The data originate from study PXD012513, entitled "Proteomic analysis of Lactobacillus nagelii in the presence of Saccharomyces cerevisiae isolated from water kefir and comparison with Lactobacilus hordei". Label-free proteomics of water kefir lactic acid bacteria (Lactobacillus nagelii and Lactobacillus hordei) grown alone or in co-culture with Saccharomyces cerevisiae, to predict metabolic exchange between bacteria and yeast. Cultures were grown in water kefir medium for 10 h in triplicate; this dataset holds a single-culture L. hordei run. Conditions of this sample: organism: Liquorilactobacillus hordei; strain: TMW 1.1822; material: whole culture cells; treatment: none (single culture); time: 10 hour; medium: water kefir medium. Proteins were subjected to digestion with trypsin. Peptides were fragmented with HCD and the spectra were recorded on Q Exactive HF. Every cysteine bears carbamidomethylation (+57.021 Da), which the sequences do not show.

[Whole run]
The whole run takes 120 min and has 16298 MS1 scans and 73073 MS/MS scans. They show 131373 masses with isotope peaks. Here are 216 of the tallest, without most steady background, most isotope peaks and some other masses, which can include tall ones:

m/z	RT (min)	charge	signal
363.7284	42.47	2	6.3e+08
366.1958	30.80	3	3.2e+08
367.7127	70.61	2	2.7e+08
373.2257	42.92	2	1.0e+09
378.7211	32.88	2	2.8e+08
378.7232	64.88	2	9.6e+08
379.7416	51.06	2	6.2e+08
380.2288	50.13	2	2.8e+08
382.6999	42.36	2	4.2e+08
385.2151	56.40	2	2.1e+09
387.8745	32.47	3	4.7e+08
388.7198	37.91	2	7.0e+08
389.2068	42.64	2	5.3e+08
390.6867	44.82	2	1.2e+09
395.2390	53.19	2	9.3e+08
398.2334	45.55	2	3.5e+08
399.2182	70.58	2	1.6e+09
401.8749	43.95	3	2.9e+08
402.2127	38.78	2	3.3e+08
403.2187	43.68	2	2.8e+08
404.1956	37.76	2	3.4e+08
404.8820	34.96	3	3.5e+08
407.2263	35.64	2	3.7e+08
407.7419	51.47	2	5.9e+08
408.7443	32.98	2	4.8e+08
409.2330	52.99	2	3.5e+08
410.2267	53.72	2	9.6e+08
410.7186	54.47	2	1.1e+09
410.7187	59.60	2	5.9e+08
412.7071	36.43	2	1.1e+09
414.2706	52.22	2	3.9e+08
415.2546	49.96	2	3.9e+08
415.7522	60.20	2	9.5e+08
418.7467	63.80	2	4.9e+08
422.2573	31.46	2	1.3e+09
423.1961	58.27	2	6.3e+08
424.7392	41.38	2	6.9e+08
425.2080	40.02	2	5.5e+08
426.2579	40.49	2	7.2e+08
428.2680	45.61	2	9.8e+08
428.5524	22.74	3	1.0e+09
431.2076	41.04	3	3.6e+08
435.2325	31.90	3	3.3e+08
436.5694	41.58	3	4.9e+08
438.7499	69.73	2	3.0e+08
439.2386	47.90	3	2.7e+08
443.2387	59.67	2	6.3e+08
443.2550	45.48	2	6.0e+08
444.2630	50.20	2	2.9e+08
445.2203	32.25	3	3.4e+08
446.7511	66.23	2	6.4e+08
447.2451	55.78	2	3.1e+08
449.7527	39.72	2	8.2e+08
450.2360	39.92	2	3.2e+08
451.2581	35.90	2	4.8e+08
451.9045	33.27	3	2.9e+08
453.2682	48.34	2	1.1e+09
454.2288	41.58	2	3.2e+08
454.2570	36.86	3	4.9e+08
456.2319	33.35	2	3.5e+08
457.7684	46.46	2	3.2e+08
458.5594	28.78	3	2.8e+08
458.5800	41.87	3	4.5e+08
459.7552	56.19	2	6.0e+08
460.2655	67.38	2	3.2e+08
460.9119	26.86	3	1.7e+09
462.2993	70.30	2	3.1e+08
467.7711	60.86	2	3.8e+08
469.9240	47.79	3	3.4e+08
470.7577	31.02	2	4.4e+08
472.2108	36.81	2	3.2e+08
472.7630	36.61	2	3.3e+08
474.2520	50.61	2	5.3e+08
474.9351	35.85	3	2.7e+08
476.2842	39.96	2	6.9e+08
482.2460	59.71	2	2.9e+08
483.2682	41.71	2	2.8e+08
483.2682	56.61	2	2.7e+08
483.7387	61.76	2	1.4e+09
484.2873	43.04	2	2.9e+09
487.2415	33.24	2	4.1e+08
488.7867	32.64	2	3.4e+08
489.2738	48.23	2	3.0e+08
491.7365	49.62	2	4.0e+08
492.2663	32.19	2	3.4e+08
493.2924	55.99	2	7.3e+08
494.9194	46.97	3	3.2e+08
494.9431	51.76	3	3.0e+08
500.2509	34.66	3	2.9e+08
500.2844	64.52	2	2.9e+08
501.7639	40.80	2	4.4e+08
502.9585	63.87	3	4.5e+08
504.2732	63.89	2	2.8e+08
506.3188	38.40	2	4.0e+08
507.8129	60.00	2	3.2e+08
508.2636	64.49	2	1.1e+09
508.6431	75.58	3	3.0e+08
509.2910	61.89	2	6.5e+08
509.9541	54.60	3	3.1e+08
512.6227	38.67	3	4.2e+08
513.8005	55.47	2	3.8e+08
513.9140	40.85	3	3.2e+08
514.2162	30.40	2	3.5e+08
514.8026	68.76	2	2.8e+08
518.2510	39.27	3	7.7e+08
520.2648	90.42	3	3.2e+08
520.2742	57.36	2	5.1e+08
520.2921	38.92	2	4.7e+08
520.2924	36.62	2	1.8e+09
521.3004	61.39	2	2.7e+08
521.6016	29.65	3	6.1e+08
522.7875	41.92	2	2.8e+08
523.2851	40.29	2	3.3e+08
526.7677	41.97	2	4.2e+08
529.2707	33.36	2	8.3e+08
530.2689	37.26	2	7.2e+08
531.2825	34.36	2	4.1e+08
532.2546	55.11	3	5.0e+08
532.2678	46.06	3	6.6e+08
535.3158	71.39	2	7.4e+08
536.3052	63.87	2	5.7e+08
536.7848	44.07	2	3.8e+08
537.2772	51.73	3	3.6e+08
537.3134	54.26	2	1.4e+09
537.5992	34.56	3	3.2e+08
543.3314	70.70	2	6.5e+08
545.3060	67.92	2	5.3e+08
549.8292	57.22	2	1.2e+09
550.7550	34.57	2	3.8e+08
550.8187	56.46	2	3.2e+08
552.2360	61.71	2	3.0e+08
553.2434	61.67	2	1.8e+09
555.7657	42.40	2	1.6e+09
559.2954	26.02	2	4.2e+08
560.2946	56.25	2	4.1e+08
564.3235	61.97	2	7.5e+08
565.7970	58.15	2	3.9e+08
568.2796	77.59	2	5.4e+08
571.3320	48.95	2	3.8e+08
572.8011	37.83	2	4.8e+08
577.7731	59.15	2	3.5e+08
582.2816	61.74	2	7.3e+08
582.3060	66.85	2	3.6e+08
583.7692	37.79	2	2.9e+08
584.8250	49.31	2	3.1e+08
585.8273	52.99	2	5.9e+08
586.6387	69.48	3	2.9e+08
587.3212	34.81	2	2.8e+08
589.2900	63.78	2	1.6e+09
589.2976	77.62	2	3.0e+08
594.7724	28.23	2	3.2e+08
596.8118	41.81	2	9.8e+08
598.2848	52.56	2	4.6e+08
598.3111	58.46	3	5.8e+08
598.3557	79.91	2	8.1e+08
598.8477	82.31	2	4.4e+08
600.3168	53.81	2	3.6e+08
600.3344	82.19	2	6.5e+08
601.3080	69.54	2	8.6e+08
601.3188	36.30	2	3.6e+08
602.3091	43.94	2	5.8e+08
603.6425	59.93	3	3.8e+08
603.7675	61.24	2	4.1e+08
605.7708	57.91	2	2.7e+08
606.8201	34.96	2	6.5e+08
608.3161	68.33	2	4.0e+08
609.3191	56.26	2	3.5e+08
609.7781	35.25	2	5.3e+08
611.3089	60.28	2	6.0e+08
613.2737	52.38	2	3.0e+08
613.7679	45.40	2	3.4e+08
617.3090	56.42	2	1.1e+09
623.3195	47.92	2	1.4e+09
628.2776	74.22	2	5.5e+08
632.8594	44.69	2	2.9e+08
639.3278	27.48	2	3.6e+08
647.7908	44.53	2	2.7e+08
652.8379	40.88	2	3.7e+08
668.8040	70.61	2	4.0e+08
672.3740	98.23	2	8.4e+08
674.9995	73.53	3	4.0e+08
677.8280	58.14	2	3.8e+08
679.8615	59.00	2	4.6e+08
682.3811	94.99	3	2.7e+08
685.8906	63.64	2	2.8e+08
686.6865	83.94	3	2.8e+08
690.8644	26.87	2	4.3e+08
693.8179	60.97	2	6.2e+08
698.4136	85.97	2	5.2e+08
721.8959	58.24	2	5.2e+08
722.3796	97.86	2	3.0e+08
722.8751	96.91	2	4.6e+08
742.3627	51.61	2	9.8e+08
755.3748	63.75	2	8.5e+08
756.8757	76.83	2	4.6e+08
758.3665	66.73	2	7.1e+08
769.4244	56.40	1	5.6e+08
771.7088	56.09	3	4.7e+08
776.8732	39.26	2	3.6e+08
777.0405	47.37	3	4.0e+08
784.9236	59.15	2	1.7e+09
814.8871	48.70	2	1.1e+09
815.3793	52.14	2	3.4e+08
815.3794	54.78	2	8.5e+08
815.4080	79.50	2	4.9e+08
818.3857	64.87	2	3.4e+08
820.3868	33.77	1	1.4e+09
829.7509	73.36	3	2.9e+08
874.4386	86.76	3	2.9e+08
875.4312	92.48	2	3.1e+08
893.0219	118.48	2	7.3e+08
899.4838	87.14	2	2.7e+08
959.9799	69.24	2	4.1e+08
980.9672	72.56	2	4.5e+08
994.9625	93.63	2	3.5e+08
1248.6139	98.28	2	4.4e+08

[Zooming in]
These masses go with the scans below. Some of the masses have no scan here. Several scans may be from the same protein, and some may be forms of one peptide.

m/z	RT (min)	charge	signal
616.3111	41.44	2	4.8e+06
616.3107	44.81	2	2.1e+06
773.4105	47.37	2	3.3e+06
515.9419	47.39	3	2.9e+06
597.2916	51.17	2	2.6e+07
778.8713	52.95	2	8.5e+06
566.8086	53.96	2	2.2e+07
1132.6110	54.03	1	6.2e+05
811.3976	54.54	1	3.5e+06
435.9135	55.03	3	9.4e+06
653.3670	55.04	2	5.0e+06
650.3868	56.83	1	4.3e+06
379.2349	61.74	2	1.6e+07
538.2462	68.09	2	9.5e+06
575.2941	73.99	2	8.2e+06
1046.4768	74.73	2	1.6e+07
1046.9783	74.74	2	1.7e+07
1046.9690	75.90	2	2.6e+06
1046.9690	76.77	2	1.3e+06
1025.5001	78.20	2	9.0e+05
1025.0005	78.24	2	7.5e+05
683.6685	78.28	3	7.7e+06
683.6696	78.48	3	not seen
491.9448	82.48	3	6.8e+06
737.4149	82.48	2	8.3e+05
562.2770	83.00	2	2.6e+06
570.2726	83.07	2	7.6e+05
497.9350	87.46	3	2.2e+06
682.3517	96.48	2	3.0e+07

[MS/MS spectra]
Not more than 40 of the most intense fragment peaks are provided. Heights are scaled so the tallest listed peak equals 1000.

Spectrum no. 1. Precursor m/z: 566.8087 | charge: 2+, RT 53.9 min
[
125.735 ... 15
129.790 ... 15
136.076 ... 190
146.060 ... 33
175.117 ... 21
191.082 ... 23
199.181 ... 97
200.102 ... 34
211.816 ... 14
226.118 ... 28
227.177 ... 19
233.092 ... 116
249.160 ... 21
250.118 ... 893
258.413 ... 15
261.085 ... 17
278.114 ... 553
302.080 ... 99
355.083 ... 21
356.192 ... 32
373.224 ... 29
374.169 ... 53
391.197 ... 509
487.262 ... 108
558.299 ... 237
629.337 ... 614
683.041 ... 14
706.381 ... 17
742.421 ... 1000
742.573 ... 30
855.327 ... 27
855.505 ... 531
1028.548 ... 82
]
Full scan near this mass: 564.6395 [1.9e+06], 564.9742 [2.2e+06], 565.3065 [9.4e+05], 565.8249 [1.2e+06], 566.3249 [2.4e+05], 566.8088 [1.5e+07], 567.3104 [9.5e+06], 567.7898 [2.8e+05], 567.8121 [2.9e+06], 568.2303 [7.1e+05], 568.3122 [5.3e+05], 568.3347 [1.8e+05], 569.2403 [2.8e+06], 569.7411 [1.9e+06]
Assigned peaks: Y immonium 136.076; y1 175.117; internal-II-CO 199.181; internal-II 227.177; a2 250.118; b2-NH3 261.085; b2 278.114; y3-NH3 356.192; y3 373.224; b3-NH3 374.169; b3 391.197; y4 487.262; y5 558.299; y6 629.337; y7 742.421; y8 855.505
Top candidate: NYIIAANPTR [0.99]
Source protein: Large ribosomal subunit protein bL33 (rpmG, A0A3Q8C8U2, Liquorilactobacillus hordei)

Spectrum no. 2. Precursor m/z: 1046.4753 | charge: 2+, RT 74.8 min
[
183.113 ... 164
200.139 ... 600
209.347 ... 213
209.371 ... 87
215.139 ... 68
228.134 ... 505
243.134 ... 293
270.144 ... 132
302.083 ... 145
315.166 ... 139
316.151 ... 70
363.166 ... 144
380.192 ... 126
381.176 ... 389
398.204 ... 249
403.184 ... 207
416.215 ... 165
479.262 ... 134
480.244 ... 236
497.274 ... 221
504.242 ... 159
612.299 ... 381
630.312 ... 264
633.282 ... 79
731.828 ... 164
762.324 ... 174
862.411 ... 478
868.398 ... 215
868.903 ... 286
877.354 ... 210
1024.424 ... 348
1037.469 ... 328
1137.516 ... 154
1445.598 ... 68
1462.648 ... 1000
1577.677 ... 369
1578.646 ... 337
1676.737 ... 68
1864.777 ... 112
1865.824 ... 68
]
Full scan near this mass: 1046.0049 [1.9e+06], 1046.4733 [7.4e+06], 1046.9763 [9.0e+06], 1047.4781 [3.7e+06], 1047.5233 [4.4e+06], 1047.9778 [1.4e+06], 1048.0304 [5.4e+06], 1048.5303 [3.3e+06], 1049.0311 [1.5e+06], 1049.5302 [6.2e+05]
Assigned peaks: a2 200.139; b2 228.134; b3 315.166; y3-NH3 316.151; b4-H2O 398.204; internal-STVD 403.184; b4 416.215; b5-H2O 497.274; y5 504.242; b6-H2O 612.299; b6 630.312; y6 633.282; y13²⁺ 731.828; y7 762.324; y8 877.354; y9 1024.424; prec-H2O²⁺ 1037.469; y10 1137.516; y13 1462.648; y14 1577.677; y15 1676.737
Top candidate: QVSTVDPNNLFDEENGGEK [0.99]
Source protein: Alkaline-shock protein (BSQ49_06840, A0A3Q8CCD4, Liquorilactobacillus hordei)

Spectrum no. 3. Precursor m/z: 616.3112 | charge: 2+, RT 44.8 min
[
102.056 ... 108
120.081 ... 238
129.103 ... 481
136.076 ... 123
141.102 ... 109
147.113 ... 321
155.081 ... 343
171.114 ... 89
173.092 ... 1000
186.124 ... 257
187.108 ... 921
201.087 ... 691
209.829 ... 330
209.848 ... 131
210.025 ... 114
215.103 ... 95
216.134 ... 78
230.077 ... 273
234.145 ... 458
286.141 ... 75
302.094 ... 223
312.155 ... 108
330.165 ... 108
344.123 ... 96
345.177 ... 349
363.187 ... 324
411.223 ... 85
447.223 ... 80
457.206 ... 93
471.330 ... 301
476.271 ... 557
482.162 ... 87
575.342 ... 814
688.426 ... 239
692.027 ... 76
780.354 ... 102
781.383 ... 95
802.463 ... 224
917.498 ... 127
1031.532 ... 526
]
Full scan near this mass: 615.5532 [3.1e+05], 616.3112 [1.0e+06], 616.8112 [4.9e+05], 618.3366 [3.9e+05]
Assigned peaks: E immonium 102.056; y1-H2O 129.103; y1 147.113; a2 173.092; b2 201.087; y2-H2O 216.134; internal-NN(+0.98) 230.077; y2 234.145; internal-IES-H2O 312.155; internal-IES 330.165; internal-NN(+0.98)N 344.123; y3-H2O 345.177; y3 363.187; internal-NN(+0.98)NI 457.206; y4 476.271; y5 575.342; y6 688.426; y7 802.463; y8 917.498; y9 1031.532
Top candidate: AENN(+0.98)NIVIESK [0.95]
Source protein: Alkaline-shock protein (BSQ49_06840, A0A3Q8CCD4, Liquorilactobacillus hordei)

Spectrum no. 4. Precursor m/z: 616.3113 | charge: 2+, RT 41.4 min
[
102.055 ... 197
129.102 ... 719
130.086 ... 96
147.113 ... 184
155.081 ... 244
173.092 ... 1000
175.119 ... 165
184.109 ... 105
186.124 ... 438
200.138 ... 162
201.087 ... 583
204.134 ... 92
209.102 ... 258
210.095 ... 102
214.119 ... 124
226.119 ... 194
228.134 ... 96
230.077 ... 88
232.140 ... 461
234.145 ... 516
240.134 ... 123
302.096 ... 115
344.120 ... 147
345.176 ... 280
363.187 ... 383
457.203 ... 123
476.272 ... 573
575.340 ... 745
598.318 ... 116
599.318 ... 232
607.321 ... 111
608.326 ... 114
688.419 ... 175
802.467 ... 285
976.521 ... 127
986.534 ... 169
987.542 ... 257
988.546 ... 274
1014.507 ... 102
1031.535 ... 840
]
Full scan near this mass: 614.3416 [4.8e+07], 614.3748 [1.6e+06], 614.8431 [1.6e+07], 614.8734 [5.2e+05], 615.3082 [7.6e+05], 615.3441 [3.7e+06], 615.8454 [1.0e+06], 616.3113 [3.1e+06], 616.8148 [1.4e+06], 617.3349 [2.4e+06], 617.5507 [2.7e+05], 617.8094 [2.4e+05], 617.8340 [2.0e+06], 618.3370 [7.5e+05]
Same precursor as scan 3, but 3 min earlier. Shared peaks include scan 3's y1, y2, y3, y4, y5, y6, y7 and y9.
Assigned peaks: E immonium 102.055; y1-H2O 129.102; y1-NH3 130.086; y1 147.113; a2 173.092; internal-NI-CO 200.138; b2 201.087; internal-NI 228.134; internal-NN(+0.98) 230.077; y2 234.145; internal-NN(+0.98)N 344.120; y3-H2O 345.176; y3 363.187; internal-NN(+0.98)NI 457.203; y4 476.272; y5 575.340; y6 688.419; y7 802.467; y9-NH3 1014.507; y9 1031.535
Top candidate: AENN(+0.98)NIVIESK [0.55]; alternatively AEN(+0.98)NNIVIESK [0.45]
The doubt is over which residue is modified.
Source protein: Alkaline-shock protein (BSQ49_06840, A0A3Q8CCD4, Liquorilactobacillus hordei)

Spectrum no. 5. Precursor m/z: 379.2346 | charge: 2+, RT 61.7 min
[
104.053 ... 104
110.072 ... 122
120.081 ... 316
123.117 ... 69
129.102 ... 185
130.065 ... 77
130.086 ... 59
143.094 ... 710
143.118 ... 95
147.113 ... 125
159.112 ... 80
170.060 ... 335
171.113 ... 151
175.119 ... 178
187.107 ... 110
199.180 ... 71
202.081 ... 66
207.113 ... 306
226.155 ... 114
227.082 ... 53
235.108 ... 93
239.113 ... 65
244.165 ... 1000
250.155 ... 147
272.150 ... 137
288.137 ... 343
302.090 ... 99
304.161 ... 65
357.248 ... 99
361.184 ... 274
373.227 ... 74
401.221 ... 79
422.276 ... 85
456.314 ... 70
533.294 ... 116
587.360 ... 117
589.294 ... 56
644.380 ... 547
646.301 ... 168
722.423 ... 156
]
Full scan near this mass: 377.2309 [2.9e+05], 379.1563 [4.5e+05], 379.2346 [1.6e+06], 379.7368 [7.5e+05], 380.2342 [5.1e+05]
Assigned peaks: M immonium 104.053; y1-H2O 129.102; y1-NH3 130.086; a2 143.118; y1 147.113; b2 171.113; y2-H2O 226.155; y2 244.165; internal-GMV 288.137; y3 357.248; a4 373.227; b4 401.221; y4 456.314; y5 587.360; y6 644.380
Top candidate: IGMVIPK [0.99]
Source protein: Glycosyl transferase family 2 (BSQ49_04345, A0A3S6QX95, Liquorilactobacillus hordei)

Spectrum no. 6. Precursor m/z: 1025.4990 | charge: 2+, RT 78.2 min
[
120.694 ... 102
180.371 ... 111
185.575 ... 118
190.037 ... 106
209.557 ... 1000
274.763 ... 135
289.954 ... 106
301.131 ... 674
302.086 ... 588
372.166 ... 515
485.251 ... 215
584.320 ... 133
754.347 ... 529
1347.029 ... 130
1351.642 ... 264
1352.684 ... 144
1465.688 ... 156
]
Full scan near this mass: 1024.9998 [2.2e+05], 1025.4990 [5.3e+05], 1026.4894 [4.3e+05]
Assigned peaks: b2 301.131; b3 372.166; b4 485.251; b5 584.320; y12 1351.642; y13 1465.688
Top candidate: YHAIVNPDISLNEDSFSK at M+1 [0.90]
Source protein: Glycosyl transferase family 2 (BSQ49_04345, A0A3S6QX95, Liquorilactobacillus hordei)

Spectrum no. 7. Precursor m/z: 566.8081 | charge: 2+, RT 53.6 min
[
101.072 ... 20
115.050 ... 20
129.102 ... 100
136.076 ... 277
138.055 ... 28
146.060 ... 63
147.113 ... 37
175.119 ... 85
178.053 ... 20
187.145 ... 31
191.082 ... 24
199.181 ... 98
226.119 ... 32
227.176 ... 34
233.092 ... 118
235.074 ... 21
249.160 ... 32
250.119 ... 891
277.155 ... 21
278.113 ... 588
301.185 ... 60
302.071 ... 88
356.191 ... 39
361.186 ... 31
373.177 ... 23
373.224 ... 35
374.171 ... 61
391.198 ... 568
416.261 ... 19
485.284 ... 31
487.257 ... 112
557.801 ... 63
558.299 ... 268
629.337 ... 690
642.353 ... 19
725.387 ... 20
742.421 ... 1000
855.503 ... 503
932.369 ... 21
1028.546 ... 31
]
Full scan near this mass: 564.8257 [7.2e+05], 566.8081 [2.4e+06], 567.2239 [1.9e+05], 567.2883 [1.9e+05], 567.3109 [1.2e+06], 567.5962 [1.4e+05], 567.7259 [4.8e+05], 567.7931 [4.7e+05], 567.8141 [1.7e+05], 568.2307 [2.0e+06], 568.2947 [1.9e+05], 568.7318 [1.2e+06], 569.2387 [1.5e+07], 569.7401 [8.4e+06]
The same precursor as scan 1 and at about the same time. The peaks in common include scan 1's b3, y1, y3, y4, y5, y6, y7 and y8.
Assigned peaks: Y immonium 136.076; y1 175.119; internal-II-CO 199.181; internal-II 227.176; internal-YI-CO 249.160; a2 250.119; internal-YI 277.155; b2 278.113; y3-NH3 356.191; y3 373.224; b3-NH3 374.171; b3 391.198; y4 487.257; prec-H2O²⁺ 557.801; y5 558.299; y6 629.337; y7-NH3 725.387; y7 742.421; y8 855.503
Top candidate: NYIIAANPTR [0.99]
Source protein: Large ribosomal subunit protein bL33 (rpmG, A0A3Q8C8U2, Liquorilactobacillus hordei)

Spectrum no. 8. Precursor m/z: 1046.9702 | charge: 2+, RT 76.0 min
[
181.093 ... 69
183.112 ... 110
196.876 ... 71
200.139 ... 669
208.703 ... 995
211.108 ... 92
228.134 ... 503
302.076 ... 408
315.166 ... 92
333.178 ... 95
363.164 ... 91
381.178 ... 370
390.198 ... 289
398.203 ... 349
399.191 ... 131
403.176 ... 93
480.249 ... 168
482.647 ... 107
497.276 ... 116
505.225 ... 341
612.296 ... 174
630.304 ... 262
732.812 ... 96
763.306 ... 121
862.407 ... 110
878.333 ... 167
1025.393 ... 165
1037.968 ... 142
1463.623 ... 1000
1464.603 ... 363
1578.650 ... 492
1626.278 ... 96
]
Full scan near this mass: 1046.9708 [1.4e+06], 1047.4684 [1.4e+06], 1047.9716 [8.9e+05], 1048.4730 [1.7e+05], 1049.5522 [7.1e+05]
Relative to scan 2, this peptide measures about 0.99 Da heavier. Recurring here: scan 2's b2, b3 and b6. Moved by the same mass: scan 2's y5 to 505.225, y7 to 763.306, y8 to 878.333, y9 to 1025.393, y13 to 1463.623.
Assigned peaks: a2 200.139; b2-NH3 211.108; b2 228.134; b3 315.166; y3 333.178; y4 390.198; b4-H2O 398.203; b4-NH3 399.191; b5-H2O 497.276; y5 505.225; b6-H2O 612.296; b6 630.304; y7 763.306; y8 878.333; y9 1025.393; prec-H2O²⁺ 1037.968; y13 1463.623; y14 1578.650
Top candidate: QVSTVDPNNLFDEEN(+0.98)GGEK [0.99]
Source protein: Alkaline-shock protein (BSQ49_06840, A0A3Q8CCD4, Liquorilactobacillus hordei)

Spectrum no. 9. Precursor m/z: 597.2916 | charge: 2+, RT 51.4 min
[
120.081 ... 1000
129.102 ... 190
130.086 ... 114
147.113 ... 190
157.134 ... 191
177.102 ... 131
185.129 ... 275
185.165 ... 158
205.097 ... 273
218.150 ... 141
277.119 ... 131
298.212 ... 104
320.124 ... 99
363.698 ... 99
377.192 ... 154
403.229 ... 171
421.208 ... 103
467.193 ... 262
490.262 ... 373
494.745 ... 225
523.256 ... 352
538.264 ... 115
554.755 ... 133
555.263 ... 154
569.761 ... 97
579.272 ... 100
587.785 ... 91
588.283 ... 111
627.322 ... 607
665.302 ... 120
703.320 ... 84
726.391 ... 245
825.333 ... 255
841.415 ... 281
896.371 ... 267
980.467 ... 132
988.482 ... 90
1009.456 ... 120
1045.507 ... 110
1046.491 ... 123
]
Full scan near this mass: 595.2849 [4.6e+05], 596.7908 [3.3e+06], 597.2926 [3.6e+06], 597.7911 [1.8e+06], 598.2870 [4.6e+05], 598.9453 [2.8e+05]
Assigned peaks: a2 157.134; b2 185.129; b3 298.212; prec-H2O²⁺ 588.283; y6 665.302; y7 825.333; y8 896.371; y9 1009.456
Top candidate: IALACSVCGSR [0.90]
Source protein: Large ribosomal subunit protein bL33 (rpmG, A0A3Q8C8U2, Liquorilactobacillus hordei)
Probably co-isolated: FGFDVHSGQAK, charge 2, m/z 596.79; its peaks: y1 147.113; b2 205.097; y2 218.150; y4 403.229; b4 467.193; y5 490.262; y6 627.322; b6 703.320; y7 726.391; y8 841.415; y9 988.482; y10 1045.507

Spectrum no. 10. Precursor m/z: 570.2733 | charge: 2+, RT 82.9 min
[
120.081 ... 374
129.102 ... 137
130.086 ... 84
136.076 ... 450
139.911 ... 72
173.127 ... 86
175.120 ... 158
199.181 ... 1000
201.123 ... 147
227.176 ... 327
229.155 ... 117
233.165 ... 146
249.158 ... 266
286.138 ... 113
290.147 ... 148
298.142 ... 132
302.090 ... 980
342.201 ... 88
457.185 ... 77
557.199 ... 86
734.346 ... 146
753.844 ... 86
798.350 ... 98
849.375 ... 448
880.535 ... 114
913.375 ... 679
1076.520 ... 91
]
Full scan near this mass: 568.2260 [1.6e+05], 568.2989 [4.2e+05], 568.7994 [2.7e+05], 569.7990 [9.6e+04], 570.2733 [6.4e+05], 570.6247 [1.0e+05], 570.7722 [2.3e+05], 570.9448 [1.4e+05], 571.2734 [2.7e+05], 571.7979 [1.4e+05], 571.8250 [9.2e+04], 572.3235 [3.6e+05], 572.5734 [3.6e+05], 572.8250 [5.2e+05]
Assigned peaks: F immonium 120.081; y1 175.120; a2 199.181; b2 227.176; y2 290.147; b3 342.201; y7²⁺ 457.185; y6-CH4SO 734.346; y6 798.350; y7-CH4SO 849.375; y7 913.375
Top candidate: IIDFM(+15.99)VDDR [0.99]
Source protein: Glycosyl transferase family 2 (BSQ49_04345, A0A3S6QX95, Liquorilactobacillus hordei)

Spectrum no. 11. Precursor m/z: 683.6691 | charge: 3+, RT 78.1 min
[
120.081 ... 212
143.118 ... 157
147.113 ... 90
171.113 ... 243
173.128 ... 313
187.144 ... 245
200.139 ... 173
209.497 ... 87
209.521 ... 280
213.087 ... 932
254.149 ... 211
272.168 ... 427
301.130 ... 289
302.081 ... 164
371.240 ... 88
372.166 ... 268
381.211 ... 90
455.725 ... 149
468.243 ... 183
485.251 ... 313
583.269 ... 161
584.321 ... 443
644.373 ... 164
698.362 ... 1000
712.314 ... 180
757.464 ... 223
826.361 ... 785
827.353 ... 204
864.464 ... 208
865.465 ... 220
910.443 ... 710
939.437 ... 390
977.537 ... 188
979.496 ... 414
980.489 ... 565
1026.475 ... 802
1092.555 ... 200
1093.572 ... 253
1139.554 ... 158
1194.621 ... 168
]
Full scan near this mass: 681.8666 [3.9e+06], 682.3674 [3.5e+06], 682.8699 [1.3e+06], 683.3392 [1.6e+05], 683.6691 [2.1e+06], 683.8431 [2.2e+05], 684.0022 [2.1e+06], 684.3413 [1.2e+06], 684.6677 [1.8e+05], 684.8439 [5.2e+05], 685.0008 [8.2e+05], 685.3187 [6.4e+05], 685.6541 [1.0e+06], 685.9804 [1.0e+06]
Assigned peaks: F immonium 120.081; y1 147.113; internal-PD 213.087; b2 301.130; b3 372.166; y3 381.211; b8²⁺ 455.725; y4 468.243; b4 485.251; y5 583.269; b5 584.321; b6 698.362; y6 712.314; y7 826.361; b8 910.443; y8 939.437; y9 1026.475; b10-H2O 1092.555; y10 1139.554
Top candidate: YHAIVNPDISLNEDSFSK [0.99]
Source protein: Glycosyl transferase family 2 (BSQ49_04345, A0A3S6QX95, Liquorilactobacillus hordei)

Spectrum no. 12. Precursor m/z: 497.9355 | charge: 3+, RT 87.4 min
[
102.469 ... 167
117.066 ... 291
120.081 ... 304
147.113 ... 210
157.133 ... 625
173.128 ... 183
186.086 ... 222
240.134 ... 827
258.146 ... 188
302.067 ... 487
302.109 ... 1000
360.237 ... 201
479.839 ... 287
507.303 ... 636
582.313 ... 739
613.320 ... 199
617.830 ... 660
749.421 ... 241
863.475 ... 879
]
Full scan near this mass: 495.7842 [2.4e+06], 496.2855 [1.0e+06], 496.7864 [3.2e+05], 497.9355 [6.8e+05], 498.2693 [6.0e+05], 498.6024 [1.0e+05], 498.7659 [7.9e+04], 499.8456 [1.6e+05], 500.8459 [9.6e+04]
Assigned peaks: a2 117.066; F immonium 120.081; y1 147.113; internal-AN 186.086; b3-H2O 240.134; b3 258.146; y3 360.237; y4 507.303; y10²⁺ 582.313; y11²⁺ 617.830; y6 749.421; y7 863.475
Top candidate: GSLANSVNELFGRK [0.99]
Source protein: Alkaline-shock protein (BSQ49_06840, A0A3Q8CCD4, Liquorilactobacillus hordei)

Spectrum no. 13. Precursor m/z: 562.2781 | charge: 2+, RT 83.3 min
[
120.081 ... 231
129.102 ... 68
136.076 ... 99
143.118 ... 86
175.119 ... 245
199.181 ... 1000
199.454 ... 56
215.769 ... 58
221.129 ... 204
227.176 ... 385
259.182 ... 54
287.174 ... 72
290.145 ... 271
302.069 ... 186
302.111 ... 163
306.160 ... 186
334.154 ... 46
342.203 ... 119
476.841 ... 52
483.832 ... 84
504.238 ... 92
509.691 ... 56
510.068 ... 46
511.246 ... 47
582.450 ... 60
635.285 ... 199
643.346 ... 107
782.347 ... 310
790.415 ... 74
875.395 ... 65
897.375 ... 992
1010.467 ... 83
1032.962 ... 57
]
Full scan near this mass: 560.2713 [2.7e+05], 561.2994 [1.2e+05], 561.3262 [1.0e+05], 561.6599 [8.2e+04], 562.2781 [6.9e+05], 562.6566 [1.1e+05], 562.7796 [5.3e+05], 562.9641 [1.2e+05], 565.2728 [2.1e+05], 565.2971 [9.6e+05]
Compared with scan 10, the neutral mass is about 15.99 Da lighter. Shared peaks include scan 10's b2, b3, y1 and y2. Moved by the same mass: scan 10's y6 to 782.347, y7 to 897.375.
Assigned peaks: F immonium 120.081; y1 175.119; a2 199.181; b2 227.176; y2 290.145; b3 342.203; y4 504.238; y5 635.285; y6 782.347; y7 897.375; y8 1010.467
Top candidate: IIDFMVDDR [0.99]
Source protein: Glycosyl transferase family 2 (BSQ49_04345, A0A3S6QX95, Liquorilactobacillus hordei)

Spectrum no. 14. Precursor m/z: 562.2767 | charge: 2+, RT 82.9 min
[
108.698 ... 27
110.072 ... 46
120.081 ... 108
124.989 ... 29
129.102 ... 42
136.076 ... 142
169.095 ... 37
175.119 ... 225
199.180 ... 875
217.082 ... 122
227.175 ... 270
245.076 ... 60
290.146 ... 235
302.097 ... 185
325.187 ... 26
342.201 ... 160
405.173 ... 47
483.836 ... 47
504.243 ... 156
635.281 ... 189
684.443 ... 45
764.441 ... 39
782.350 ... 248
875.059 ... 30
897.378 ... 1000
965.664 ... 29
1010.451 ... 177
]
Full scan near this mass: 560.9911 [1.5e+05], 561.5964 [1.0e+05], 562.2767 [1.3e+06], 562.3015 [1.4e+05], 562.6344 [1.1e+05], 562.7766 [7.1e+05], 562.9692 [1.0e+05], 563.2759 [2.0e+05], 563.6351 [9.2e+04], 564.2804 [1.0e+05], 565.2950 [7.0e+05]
Same precursor as scan 13 and at about the same time. Shared peaks include that scan's b3, y1, y2, y4, y5, y6, y7 and y8.
Assigned peaks: F immonium 120.081; y1 175.119; a2 199.180; b2 227.175; y2 290.146; b3 342.201; y3 405.173; y4 504.243; y5 635.281; y6 782.350; y7 897.378; y8 1010.451
Top candidate: IIDFMVDDR [0.99]
Source protein: Glycosyl transferase family 2 (BSQ49_04345, A0A3S6QX95, Liquorilactobacillus hordei)

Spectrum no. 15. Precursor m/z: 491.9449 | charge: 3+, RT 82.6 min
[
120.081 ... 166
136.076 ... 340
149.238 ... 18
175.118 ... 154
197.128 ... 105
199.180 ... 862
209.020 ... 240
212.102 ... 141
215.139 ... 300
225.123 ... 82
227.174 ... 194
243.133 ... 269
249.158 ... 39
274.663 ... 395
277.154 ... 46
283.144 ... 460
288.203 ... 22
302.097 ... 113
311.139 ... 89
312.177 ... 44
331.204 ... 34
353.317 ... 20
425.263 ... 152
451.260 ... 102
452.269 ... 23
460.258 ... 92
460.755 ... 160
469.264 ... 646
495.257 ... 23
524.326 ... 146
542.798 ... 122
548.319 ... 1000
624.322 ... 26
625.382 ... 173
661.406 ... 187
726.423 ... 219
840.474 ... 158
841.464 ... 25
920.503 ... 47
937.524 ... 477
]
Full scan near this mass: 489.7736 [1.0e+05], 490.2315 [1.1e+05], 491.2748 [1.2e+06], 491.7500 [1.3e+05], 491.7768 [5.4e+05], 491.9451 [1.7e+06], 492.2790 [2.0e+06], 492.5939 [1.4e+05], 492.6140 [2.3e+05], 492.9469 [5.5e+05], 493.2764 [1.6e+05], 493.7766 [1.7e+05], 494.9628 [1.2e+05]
Assigned peaks: F immonium 120.081; Y immonium 136.076; y1 175.118; a2 199.180; internal-PN 212.102; b2 227.174; internal-IY-CO 249.158; internal-IY 277.154; internal-YF-CO 283.144; internal-YF 311.139; y2 312.177; y3 425.263; y8-H2O²⁺ 460.258; y8-NH3²⁺ 460.755; y8²⁺ 469.264; y4 524.326; y9²⁺ 542.798; y10²⁺ 624.322; y5 625.382; y6 726.423; y7 840.474; y8-NH3 920.503; y8 937.524
Top candidate: LIYFPNTTVLHR [0.99]
Source protein: Glycosyl transferase family 2 (BSQ49_04345, A0A3S6QX95, Liquorilactobacillus hordei)

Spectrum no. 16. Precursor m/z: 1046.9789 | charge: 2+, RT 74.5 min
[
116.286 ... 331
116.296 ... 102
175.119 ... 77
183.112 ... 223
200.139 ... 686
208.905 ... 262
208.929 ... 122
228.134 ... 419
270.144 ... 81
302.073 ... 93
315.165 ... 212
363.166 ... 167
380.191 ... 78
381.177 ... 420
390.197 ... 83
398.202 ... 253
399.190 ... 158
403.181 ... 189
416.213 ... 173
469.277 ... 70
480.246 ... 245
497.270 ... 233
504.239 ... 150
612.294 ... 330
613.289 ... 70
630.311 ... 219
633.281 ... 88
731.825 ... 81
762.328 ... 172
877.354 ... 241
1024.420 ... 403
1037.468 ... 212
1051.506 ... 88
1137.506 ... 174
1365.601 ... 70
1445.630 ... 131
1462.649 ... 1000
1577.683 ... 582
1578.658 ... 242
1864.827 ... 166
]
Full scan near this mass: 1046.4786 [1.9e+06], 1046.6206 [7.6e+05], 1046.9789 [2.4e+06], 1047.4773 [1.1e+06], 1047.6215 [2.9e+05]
Assigned peaks: a2 200.139; b2 228.134; b3 315.165; y4 390.197; b4-H2O 398.202; b4-NH3 399.190; internal-STVD 403.181; b4 416.213; b5-H2O 497.270; y5 504.239; b6-H2O 612.294; b6-NH3 613.289; b6 630.311; y6 633.281; y13²⁺ 731.825; y7 762.328; y8 877.354; y9 1024.420; prec-H2O²⁺ 1037.468; b10-NH3 1051.506; y10 1137.506; y12 1365.601; y13-NH3 1445.630; y13 1462.649; y14 1577.683; y17 1864.827
Top candidate: QVSTVDPNNLFDEENGGEK at M+1 [0.99]
Source protein: Alkaline-shock protein (BSQ49_06840, A0A3Q8CCD4, Liquorilactobacillus hordei)

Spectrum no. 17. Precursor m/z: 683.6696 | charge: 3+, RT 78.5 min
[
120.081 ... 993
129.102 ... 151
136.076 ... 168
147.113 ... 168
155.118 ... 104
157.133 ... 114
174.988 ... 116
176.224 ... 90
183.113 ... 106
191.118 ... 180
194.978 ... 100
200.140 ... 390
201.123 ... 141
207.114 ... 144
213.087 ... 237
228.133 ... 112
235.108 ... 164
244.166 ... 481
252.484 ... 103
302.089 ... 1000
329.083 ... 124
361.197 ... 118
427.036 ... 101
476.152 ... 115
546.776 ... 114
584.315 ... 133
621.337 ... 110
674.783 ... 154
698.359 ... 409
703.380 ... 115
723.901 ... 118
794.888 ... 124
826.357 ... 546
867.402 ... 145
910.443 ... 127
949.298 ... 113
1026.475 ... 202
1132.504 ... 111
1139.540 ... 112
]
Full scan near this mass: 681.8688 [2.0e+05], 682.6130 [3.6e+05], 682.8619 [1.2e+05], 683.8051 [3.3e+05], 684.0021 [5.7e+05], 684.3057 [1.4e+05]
Same precursor as scan 11 and at about the same time. Recurring here: that scan's b5, b6, b8, y1, y7, y9 and y10.
Assigned peaks: F immonium 120.081; y1-H2O 129.102; Y immonium 136.076; y1 147.113; b10-H2O²⁺ 546.776; b5 584.315; b6 698.359; y7 826.357; b8 910.443; y9 1026.475; y10 1139.540
Top candidate: YHAIVNPDISLNEDSFSK [0.90]
Source protein: Glycosyl transferase family 2 (BSQ49_04345, A0A3S6QX95, Liquorilactobacillus hordei)

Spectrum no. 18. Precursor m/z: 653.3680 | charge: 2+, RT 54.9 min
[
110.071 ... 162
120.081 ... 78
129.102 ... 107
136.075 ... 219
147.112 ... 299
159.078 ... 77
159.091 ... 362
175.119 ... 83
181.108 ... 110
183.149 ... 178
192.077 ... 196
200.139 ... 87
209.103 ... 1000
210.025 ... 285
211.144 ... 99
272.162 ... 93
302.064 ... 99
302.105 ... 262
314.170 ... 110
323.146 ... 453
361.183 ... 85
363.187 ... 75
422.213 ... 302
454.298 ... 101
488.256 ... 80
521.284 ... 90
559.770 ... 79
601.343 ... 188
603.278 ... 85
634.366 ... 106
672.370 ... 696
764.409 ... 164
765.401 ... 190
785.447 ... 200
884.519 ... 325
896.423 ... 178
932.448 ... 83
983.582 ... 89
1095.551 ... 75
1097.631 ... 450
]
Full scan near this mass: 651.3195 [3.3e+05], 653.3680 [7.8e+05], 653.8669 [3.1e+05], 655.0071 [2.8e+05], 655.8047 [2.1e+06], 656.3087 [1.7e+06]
Assigned peaks: H immonium 110.071; y1-H2O 129.102; y1 147.112; a2 181.108; internal-IP-CO 183.149; b2 209.103; internal-IP 211.144; b3 323.146; b4 422.213; b5 521.284; b6 634.366; y6 672.370; y7 785.447; y8 884.519; y9 983.582; y10 1097.631
Top candidate: AHNVVIPNLNSK [0.99]
Source protein: Glycosyl transferase family 2 (BSQ49_04345, A0A3S6QX95, Liquorilactobacillus hordei)

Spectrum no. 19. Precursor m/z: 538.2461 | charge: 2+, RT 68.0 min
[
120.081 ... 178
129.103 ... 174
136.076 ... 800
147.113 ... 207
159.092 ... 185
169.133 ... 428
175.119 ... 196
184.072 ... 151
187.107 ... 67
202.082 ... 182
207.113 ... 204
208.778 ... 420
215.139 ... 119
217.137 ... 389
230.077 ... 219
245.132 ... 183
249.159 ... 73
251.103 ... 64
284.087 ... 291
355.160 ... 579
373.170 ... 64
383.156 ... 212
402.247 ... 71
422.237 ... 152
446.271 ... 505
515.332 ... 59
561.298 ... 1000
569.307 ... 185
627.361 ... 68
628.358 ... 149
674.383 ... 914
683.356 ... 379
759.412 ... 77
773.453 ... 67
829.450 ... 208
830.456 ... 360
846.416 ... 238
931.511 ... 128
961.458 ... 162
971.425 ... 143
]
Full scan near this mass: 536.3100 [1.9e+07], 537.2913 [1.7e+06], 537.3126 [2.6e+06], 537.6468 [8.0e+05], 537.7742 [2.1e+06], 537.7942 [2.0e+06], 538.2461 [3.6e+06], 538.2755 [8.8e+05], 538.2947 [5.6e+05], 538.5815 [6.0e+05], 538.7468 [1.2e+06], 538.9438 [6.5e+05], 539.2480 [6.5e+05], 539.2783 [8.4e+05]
Assigned peaks: F immonium 120.081; y1-H2O 129.103; Y immonium 136.076; y1 147.113; a2 202.082; b2 230.077; y4 422.237; y5 569.307; y6 683.356; y7 846.416
Top candidate: NDYNFGFAK [0.99]
Source protein: Glycosyl transferase family 2 (BSQ49_04345, A0A3S6QX95, Liquorilactobacillus hordei)

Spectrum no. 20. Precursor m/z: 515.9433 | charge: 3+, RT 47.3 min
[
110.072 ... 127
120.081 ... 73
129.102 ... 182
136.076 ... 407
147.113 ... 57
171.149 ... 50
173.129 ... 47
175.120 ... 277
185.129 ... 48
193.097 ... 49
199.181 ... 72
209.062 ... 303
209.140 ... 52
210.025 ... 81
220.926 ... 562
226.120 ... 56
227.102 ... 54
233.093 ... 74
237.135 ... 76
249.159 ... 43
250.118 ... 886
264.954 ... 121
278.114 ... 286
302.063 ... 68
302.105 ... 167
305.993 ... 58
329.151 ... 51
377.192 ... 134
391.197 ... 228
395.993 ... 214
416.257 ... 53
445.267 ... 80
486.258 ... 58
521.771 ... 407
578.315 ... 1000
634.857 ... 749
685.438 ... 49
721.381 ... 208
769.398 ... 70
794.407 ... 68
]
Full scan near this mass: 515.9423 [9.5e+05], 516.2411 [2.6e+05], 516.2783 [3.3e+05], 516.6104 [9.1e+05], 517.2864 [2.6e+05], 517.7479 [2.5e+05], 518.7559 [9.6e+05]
Compared with scan 1, this peptide measures about 413.21 Da heavier. Shared peaks include that scan's b2, b3 and y1.
Assigned peaks: Y immonium 136.076; y1 175.120; internal-IA 185.129; a2 250.118; b2 278.114; b3 391.197; y8²⁺ 486.258; y9²⁺ 521.771; y10²⁺ 578.315; y11²⁺ 634.857; y6-NH3 769.398
Top candidate: NYIIAANPTRQER [0.90]
Source protein: Large ribosomal subunit protein bL33 (rpmG, A0A3Q8C8U2, Liquorilactobacillus hordei)

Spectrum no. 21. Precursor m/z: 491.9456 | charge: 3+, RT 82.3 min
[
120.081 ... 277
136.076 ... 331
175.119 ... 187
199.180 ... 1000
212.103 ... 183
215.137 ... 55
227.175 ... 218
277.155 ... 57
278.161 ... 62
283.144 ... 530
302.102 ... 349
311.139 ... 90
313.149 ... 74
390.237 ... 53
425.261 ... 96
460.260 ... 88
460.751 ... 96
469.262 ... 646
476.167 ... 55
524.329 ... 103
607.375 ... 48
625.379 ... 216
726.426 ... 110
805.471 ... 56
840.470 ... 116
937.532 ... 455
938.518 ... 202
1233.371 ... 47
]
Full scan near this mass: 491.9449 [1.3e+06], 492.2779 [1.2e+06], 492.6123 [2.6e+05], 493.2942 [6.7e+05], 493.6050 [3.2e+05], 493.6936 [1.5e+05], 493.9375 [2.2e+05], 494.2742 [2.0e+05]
The same precursor as scan 15 and at about the same time. Recurring here: scan 15's y1, y3, y4, y5, y6, y7, y8 and y8²⁺.
Assigned peaks: F immonium 120.081; Y immonium 136.076; y1 175.119; a2 199.180; internal-PN 212.103; b2 227.175; internal-IY 277.155; internal-YF-CO 283.144; internal-YF 311.139; internal-PNT 313.149; b3 390.237; y3 425.261; y8-H2O²⁺ 460.260; y8-NH3²⁺ 460.751; y8²⁺ 469.262; y4 524.329; y5-H2O 607.375; y5 625.379; y6 726.426; y7 840.470; y8 937.532
Top candidate: LIYFPNTTVLHR [0.99]
Source protein: Glycosyl transferase family 2 (BSQ49_04345, A0A3S6QX95, Liquorilactobacillus hordei)

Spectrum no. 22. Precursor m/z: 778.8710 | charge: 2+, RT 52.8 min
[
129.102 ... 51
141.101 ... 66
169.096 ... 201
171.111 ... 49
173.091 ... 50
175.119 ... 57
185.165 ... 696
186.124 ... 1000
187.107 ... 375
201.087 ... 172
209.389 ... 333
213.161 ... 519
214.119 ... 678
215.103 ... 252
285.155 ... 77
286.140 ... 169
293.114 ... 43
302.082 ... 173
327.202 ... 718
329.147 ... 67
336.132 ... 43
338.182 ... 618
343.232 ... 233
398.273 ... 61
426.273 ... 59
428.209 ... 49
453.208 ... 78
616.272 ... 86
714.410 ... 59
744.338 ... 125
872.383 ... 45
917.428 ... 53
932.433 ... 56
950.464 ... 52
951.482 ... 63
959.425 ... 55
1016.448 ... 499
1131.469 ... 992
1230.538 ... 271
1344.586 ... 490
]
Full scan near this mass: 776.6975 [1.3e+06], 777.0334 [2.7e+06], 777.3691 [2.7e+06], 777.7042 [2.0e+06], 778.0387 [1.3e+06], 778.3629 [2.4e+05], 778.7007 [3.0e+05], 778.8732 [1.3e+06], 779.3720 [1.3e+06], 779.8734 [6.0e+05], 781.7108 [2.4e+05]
Assigned peaks: y1 175.119; a2 185.165; internal-VN-CO 186.124; internal-VD-CO 187.107; b2 213.161; internal-VN 214.119; internal-VD 215.103; b3 327.202; internal-NVD 329.147; y2 338.182; a4 398.273; b4 426.273; y3 453.208; y4 616.272; y5 744.338; y6 872.383; y7 959.425; y8 1016.448; y9 1131.469; y10 1230.538; y11 1344.586
Top candidate: IVNVDGSQQYDYR [0.99]
Source protein: Glycosyl transferase family 2 (BSQ49_04345, A0A3S6QX95, Liquorilactobacillus hordei)

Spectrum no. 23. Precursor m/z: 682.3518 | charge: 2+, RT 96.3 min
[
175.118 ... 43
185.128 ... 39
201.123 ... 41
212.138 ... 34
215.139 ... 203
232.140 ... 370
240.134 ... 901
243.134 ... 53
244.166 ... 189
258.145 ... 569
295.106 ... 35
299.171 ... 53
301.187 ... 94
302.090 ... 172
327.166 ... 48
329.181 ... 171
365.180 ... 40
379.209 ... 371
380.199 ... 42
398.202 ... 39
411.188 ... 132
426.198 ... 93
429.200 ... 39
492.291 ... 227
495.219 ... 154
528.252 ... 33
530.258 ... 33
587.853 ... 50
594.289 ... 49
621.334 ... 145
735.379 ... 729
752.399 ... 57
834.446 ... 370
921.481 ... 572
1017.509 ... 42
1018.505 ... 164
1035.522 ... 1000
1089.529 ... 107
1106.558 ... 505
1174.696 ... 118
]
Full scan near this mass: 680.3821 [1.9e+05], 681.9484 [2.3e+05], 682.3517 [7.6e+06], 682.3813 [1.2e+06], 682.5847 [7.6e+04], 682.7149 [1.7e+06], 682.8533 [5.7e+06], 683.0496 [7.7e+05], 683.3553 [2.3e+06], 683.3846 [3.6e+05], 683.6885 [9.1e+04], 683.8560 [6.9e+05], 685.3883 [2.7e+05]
Against scan 12, the neutral mass is about 128.10 Da lighter. Recurring here: that scan's b3. Shifted by that mass: that scan's y3 to 232.140 (y2 here), y4 to 379.209 (y3 here), y6 to 621.334 (y5 here), y7 to 735.379 (y6 here).
Assigned peaks: y1 175.118; internal-LA 185.128; internal-SL 201.123; internal-EL-CO 215.139; y2 232.140; b3-H2O 240.134; internal-EL 243.134; b3 258.145; internal-LAN 299.171; a4 301.187; b4 329.181; y3 379.209; b5-NH3 426.198; y4 492.291; b6 530.258; y5 621.334; y6 735.379; y7 834.446; y8 921.481; y9-H2O 1017.509; y9 1035.522; y10-NH3 1089.529; y10 1106.558
Top candidate: GSLANSVNELFGR [0.99]
Source protein: Alkaline-shock protein (BSQ49_06840, A0A3Q8CCD4, Liquorilactobacillus hordei)

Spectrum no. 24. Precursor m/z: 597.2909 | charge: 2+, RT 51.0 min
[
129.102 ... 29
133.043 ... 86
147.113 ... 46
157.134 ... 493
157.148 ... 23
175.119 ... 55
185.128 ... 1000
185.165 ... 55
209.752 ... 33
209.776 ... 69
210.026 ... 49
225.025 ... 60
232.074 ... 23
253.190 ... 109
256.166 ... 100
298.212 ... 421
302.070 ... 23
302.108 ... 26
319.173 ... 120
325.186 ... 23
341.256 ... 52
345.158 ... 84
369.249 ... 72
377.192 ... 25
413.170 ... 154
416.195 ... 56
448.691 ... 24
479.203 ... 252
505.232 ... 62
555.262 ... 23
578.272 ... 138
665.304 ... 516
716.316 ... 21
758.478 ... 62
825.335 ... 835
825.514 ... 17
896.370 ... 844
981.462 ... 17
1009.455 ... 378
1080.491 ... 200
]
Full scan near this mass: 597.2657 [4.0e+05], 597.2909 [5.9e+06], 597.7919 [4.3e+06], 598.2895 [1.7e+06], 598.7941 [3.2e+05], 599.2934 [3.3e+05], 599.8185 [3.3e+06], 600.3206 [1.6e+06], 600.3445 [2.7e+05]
The same precursor as scan 9 and at about the same time. Shared peaks include that scan's b2, b3, y6, y7, y8 and y9.
Assigned peaks: C(cam) immonium 133.043; a2 157.134; y1 175.119; b2 185.128; internal-AC 232.074; internal-ALA 256.166; b3 298.212; y3 319.173; a4 341.256; internal-LAC 345.158; b4 369.249; y7²⁺ 413.170; internal-ALAC 416.195; y8²⁺ 448.691; y4 479.203; y9²⁺ 505.232; y5 578.272; y6 665.304; y7 825.335; y8 896.370; y9 1009.455; y10 1080.491
Top candidate: IALACSVCGSR [0.99]
Source protein: Large ribosomal subunit protein bL33 (rpmG, A0A3Q8C8U2, Liquorilactobacillus hordei)

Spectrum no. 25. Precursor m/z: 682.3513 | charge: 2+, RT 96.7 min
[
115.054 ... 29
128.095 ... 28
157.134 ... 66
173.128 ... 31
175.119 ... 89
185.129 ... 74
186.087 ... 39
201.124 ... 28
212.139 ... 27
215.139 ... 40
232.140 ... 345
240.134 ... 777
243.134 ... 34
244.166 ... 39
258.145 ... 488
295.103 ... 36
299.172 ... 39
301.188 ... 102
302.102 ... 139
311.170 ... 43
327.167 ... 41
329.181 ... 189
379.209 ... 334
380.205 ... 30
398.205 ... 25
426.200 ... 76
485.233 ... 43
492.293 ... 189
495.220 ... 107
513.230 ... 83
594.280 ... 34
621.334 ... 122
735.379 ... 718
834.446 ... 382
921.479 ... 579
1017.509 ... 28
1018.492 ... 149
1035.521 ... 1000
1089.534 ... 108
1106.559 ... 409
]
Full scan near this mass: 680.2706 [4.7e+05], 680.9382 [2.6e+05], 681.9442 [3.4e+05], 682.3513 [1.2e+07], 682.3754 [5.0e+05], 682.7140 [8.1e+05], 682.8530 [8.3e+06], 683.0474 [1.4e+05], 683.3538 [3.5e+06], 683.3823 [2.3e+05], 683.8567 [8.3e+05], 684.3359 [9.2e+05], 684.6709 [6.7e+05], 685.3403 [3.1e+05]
Same precursor as scan 23 and at about the same time. The peaks in common include that scan's y3, y4, y5, y6, y7, y8, y9 and y10.
Assigned peaks: internal-LA-CO 157.134; internal-SL-CO 173.128; y1 175.119; internal-LA 185.129; internal-AN 186.087; internal-SL 201.124; internal-EL-CO 215.139; y2 232.140; b3-H2O 240.134; internal-EL 243.134; b3 258.145; internal-LAN 299.172; a4 301.188; b4-H2O 311.170; b4 329.181; y3 379.209; b5-NH3 426.200; y4 492.293; b6-NH3 513.230; y5 621.334; y6 735.379; y7 834.446; y8 921.479; y9-H2O 1017.509; y9-NH3 1018.492; y9 1035.521; y10-NH3 1089.534; y10 1106.559
Top candidate: GSLANSVNELFGR [0.99]
Source protein: Alkaline-shock protein (BSQ49_06840, A0A3Q8CCD4, Liquorilactobacillus hordei)

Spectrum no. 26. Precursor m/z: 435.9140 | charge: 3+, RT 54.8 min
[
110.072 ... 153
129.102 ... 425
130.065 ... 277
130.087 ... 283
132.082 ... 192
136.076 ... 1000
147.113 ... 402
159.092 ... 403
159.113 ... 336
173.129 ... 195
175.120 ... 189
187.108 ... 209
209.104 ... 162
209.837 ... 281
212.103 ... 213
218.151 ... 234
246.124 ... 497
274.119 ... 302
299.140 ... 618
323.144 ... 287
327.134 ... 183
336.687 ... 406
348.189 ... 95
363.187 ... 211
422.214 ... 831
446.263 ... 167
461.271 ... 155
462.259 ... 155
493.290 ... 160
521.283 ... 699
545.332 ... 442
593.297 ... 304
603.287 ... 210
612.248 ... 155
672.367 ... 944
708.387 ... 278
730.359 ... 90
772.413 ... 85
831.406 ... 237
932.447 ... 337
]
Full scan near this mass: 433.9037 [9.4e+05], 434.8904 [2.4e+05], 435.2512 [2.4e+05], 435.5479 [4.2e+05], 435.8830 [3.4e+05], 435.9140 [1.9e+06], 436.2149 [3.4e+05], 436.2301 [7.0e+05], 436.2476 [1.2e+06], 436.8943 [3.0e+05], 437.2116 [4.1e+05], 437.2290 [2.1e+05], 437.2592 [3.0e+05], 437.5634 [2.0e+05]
The same neutral mass as scan 18, in a different charge state and at about the same time. Shared peaks include scan 18's b2, b3, b4, b5, y1 and y6.
Assigned peaks: H immonium 110.072; y1-H2O 129.102; y1-NH3 130.087; y1 147.113; b2 209.104; b3 323.144; y6²⁺ 336.687; y3 348.189; b4 422.214; y4 461.271; a5 493.290; b5 521.283; y6 672.367
Top candidate: AHNVVIPNLNSK [0.99]
Source protein: Glycosyl transferase family 2 (BSQ49_04345, A0A3S6QX95, Liquorilactobacillus hordei)
Probably co-isolated: VSWTTHMVTDK, charge 3, m/z 435.55; its peaks: b2 187.108; y3 363.187; y4 462.259; y5 593.297; y6 730.359; y7 831.406; y8 932.447

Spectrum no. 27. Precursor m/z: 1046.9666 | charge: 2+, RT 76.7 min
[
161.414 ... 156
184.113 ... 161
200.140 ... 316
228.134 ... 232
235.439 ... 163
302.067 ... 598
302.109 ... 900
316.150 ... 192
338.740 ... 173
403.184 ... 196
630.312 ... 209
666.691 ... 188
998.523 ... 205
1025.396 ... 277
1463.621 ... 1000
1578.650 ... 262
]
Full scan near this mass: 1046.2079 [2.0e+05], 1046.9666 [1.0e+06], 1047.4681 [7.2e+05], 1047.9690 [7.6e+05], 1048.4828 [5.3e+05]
Assigned peaks: a2 200.140; b2 228.134; y3-NH3 316.150; internal-STVD 403.184; b6 630.312; y9 1025.396; y13 1463.621; y14 1578.650
Top candidate: QVSTVDPNNLFDEEN(+0.98)GGEK [0.45]
Source protein: Alkaline-shock protein (BSQ49_06840, A0A3Q8CCD4, Liquorilactobacillus hordei), if the peptide is right

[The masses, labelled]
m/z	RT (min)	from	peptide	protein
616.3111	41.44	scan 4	AENN(+0.98)NIVIESK (site uncertain)	Alkaline-shock protein (A0A3Q8CCD4)
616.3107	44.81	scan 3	AENN(+0.98)NIVIESK	Alkaline-shock protein (A0A3Q8CCD4)
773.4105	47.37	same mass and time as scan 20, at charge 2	NYIIAANPTRQER	rpmG
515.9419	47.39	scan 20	NYIIAANPTRQER	rpmG
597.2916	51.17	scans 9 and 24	IALACSVCGSR	rpmG
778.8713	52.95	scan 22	IVNVDGSQQYDYR	Glycosyl transferase family 2 (A0A3S6QX95)
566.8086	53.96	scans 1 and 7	NYIIAANPTR	rpmG
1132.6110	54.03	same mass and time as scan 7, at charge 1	NYIIAANPTR	rpmG
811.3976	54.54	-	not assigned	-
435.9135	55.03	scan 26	AHNVVIPNLNSK	Glycosyl transferase family 2 (A0A3S6QX95)
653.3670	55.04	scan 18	AHNVVIPNLNSK	Glycosyl transferase family 2 (A0A3S6QX95)
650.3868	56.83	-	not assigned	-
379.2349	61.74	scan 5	IGMVIPK	Glycosyl transferase family 2 (A0A3S6QX95)
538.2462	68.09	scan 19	NDYNFGFAK	Glycosyl transferase family 2 (A0A3S6QX95)
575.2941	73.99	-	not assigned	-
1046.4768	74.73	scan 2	QVSTVDPNNLFDEENGGEK	Alkaline-shock protein (A0A3Q8CCD4)
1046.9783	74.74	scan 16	QVSTVDPNNLFDEENGGEK at M+1	Alkaline-shock protein (A0A3Q8CCD4)
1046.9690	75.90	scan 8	QVSTVDPNNLFDEEN(+0.98)GGEK	Alkaline-shock protein (A0A3Q8CCD4)
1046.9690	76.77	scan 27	QVSTVDPNNLFDEEN(+0.98)GGEK (only a guess)	Alkaline-shock protein (A0A3Q8CCD4), if the peptide is right
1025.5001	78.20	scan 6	YHAIVNPDISLNEDSFSK at M+1	Glycosyl transferase family 2 (A0A3S6QX95)
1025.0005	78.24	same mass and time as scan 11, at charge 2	YHAIVNPDISLNEDSFSK	Glycosyl transferase family 2 (A0A3S6QX95)
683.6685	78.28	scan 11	YHAIVNPDISLNEDSFSK	Glycosyl transferase family 2 (A0A3S6QX95)
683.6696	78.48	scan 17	YHAIVNPDISLNEDSFSK	Glycosyl transferase family 2 (A0A3S6QX95)
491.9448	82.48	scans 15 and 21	LIYFPNTTVLHR	Glycosyl transferase family 2 (A0A3S6QX95)
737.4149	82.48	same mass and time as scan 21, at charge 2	LIYFPNTTVLHR	Glycosyl transferase family 2 (A0A3S6QX95)
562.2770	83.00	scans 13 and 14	IIDFMVDDR	Glycosyl transferase family 2 (A0A3S6QX95)
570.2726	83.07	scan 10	IIDFM(+15.99)VDDR	Glycosyl transferase family 2 (A0A3S6QX95)
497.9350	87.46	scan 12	GSLANSVNELFGRK	Alkaline-shock protein (A0A3Q8CCD4)
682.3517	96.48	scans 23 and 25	GSLANSVNELFGR	Alkaline-shock protein (A0A3Q8CCD4)

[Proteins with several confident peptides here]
- Scans 1, 7, 9, 20 and 24: 3 peptides of Large ribosomal subunit protein bL33 (rpmG, A0A3Q8C8U2, Liquorilactobacillus hordei). These scans cover residues 6-29 of its 49 residues.
- Scans 2, 3, 4, 8, 12, 16, 23 and 25: 4 peptides of Alkaline-shock protein (BSQ49_06840, A0A3Q8CCD4, Liquorilactobacillus hordei). These scans cover residues 2-12, 45-58 and 125-143 of its 143 residues. Scan 27 may belong here too.
- Scans 5, 6, 10, 11, 13, 14, 15, 17, 18, 19, 21, 22 and 26: 7 peptides of Glycosyl transferase family 2 (BSQ49_04345, A0A3S6QX95, Liquorilactobacillus hordei). These scans cover residues 68-135 and 217-228 of its 259 residues.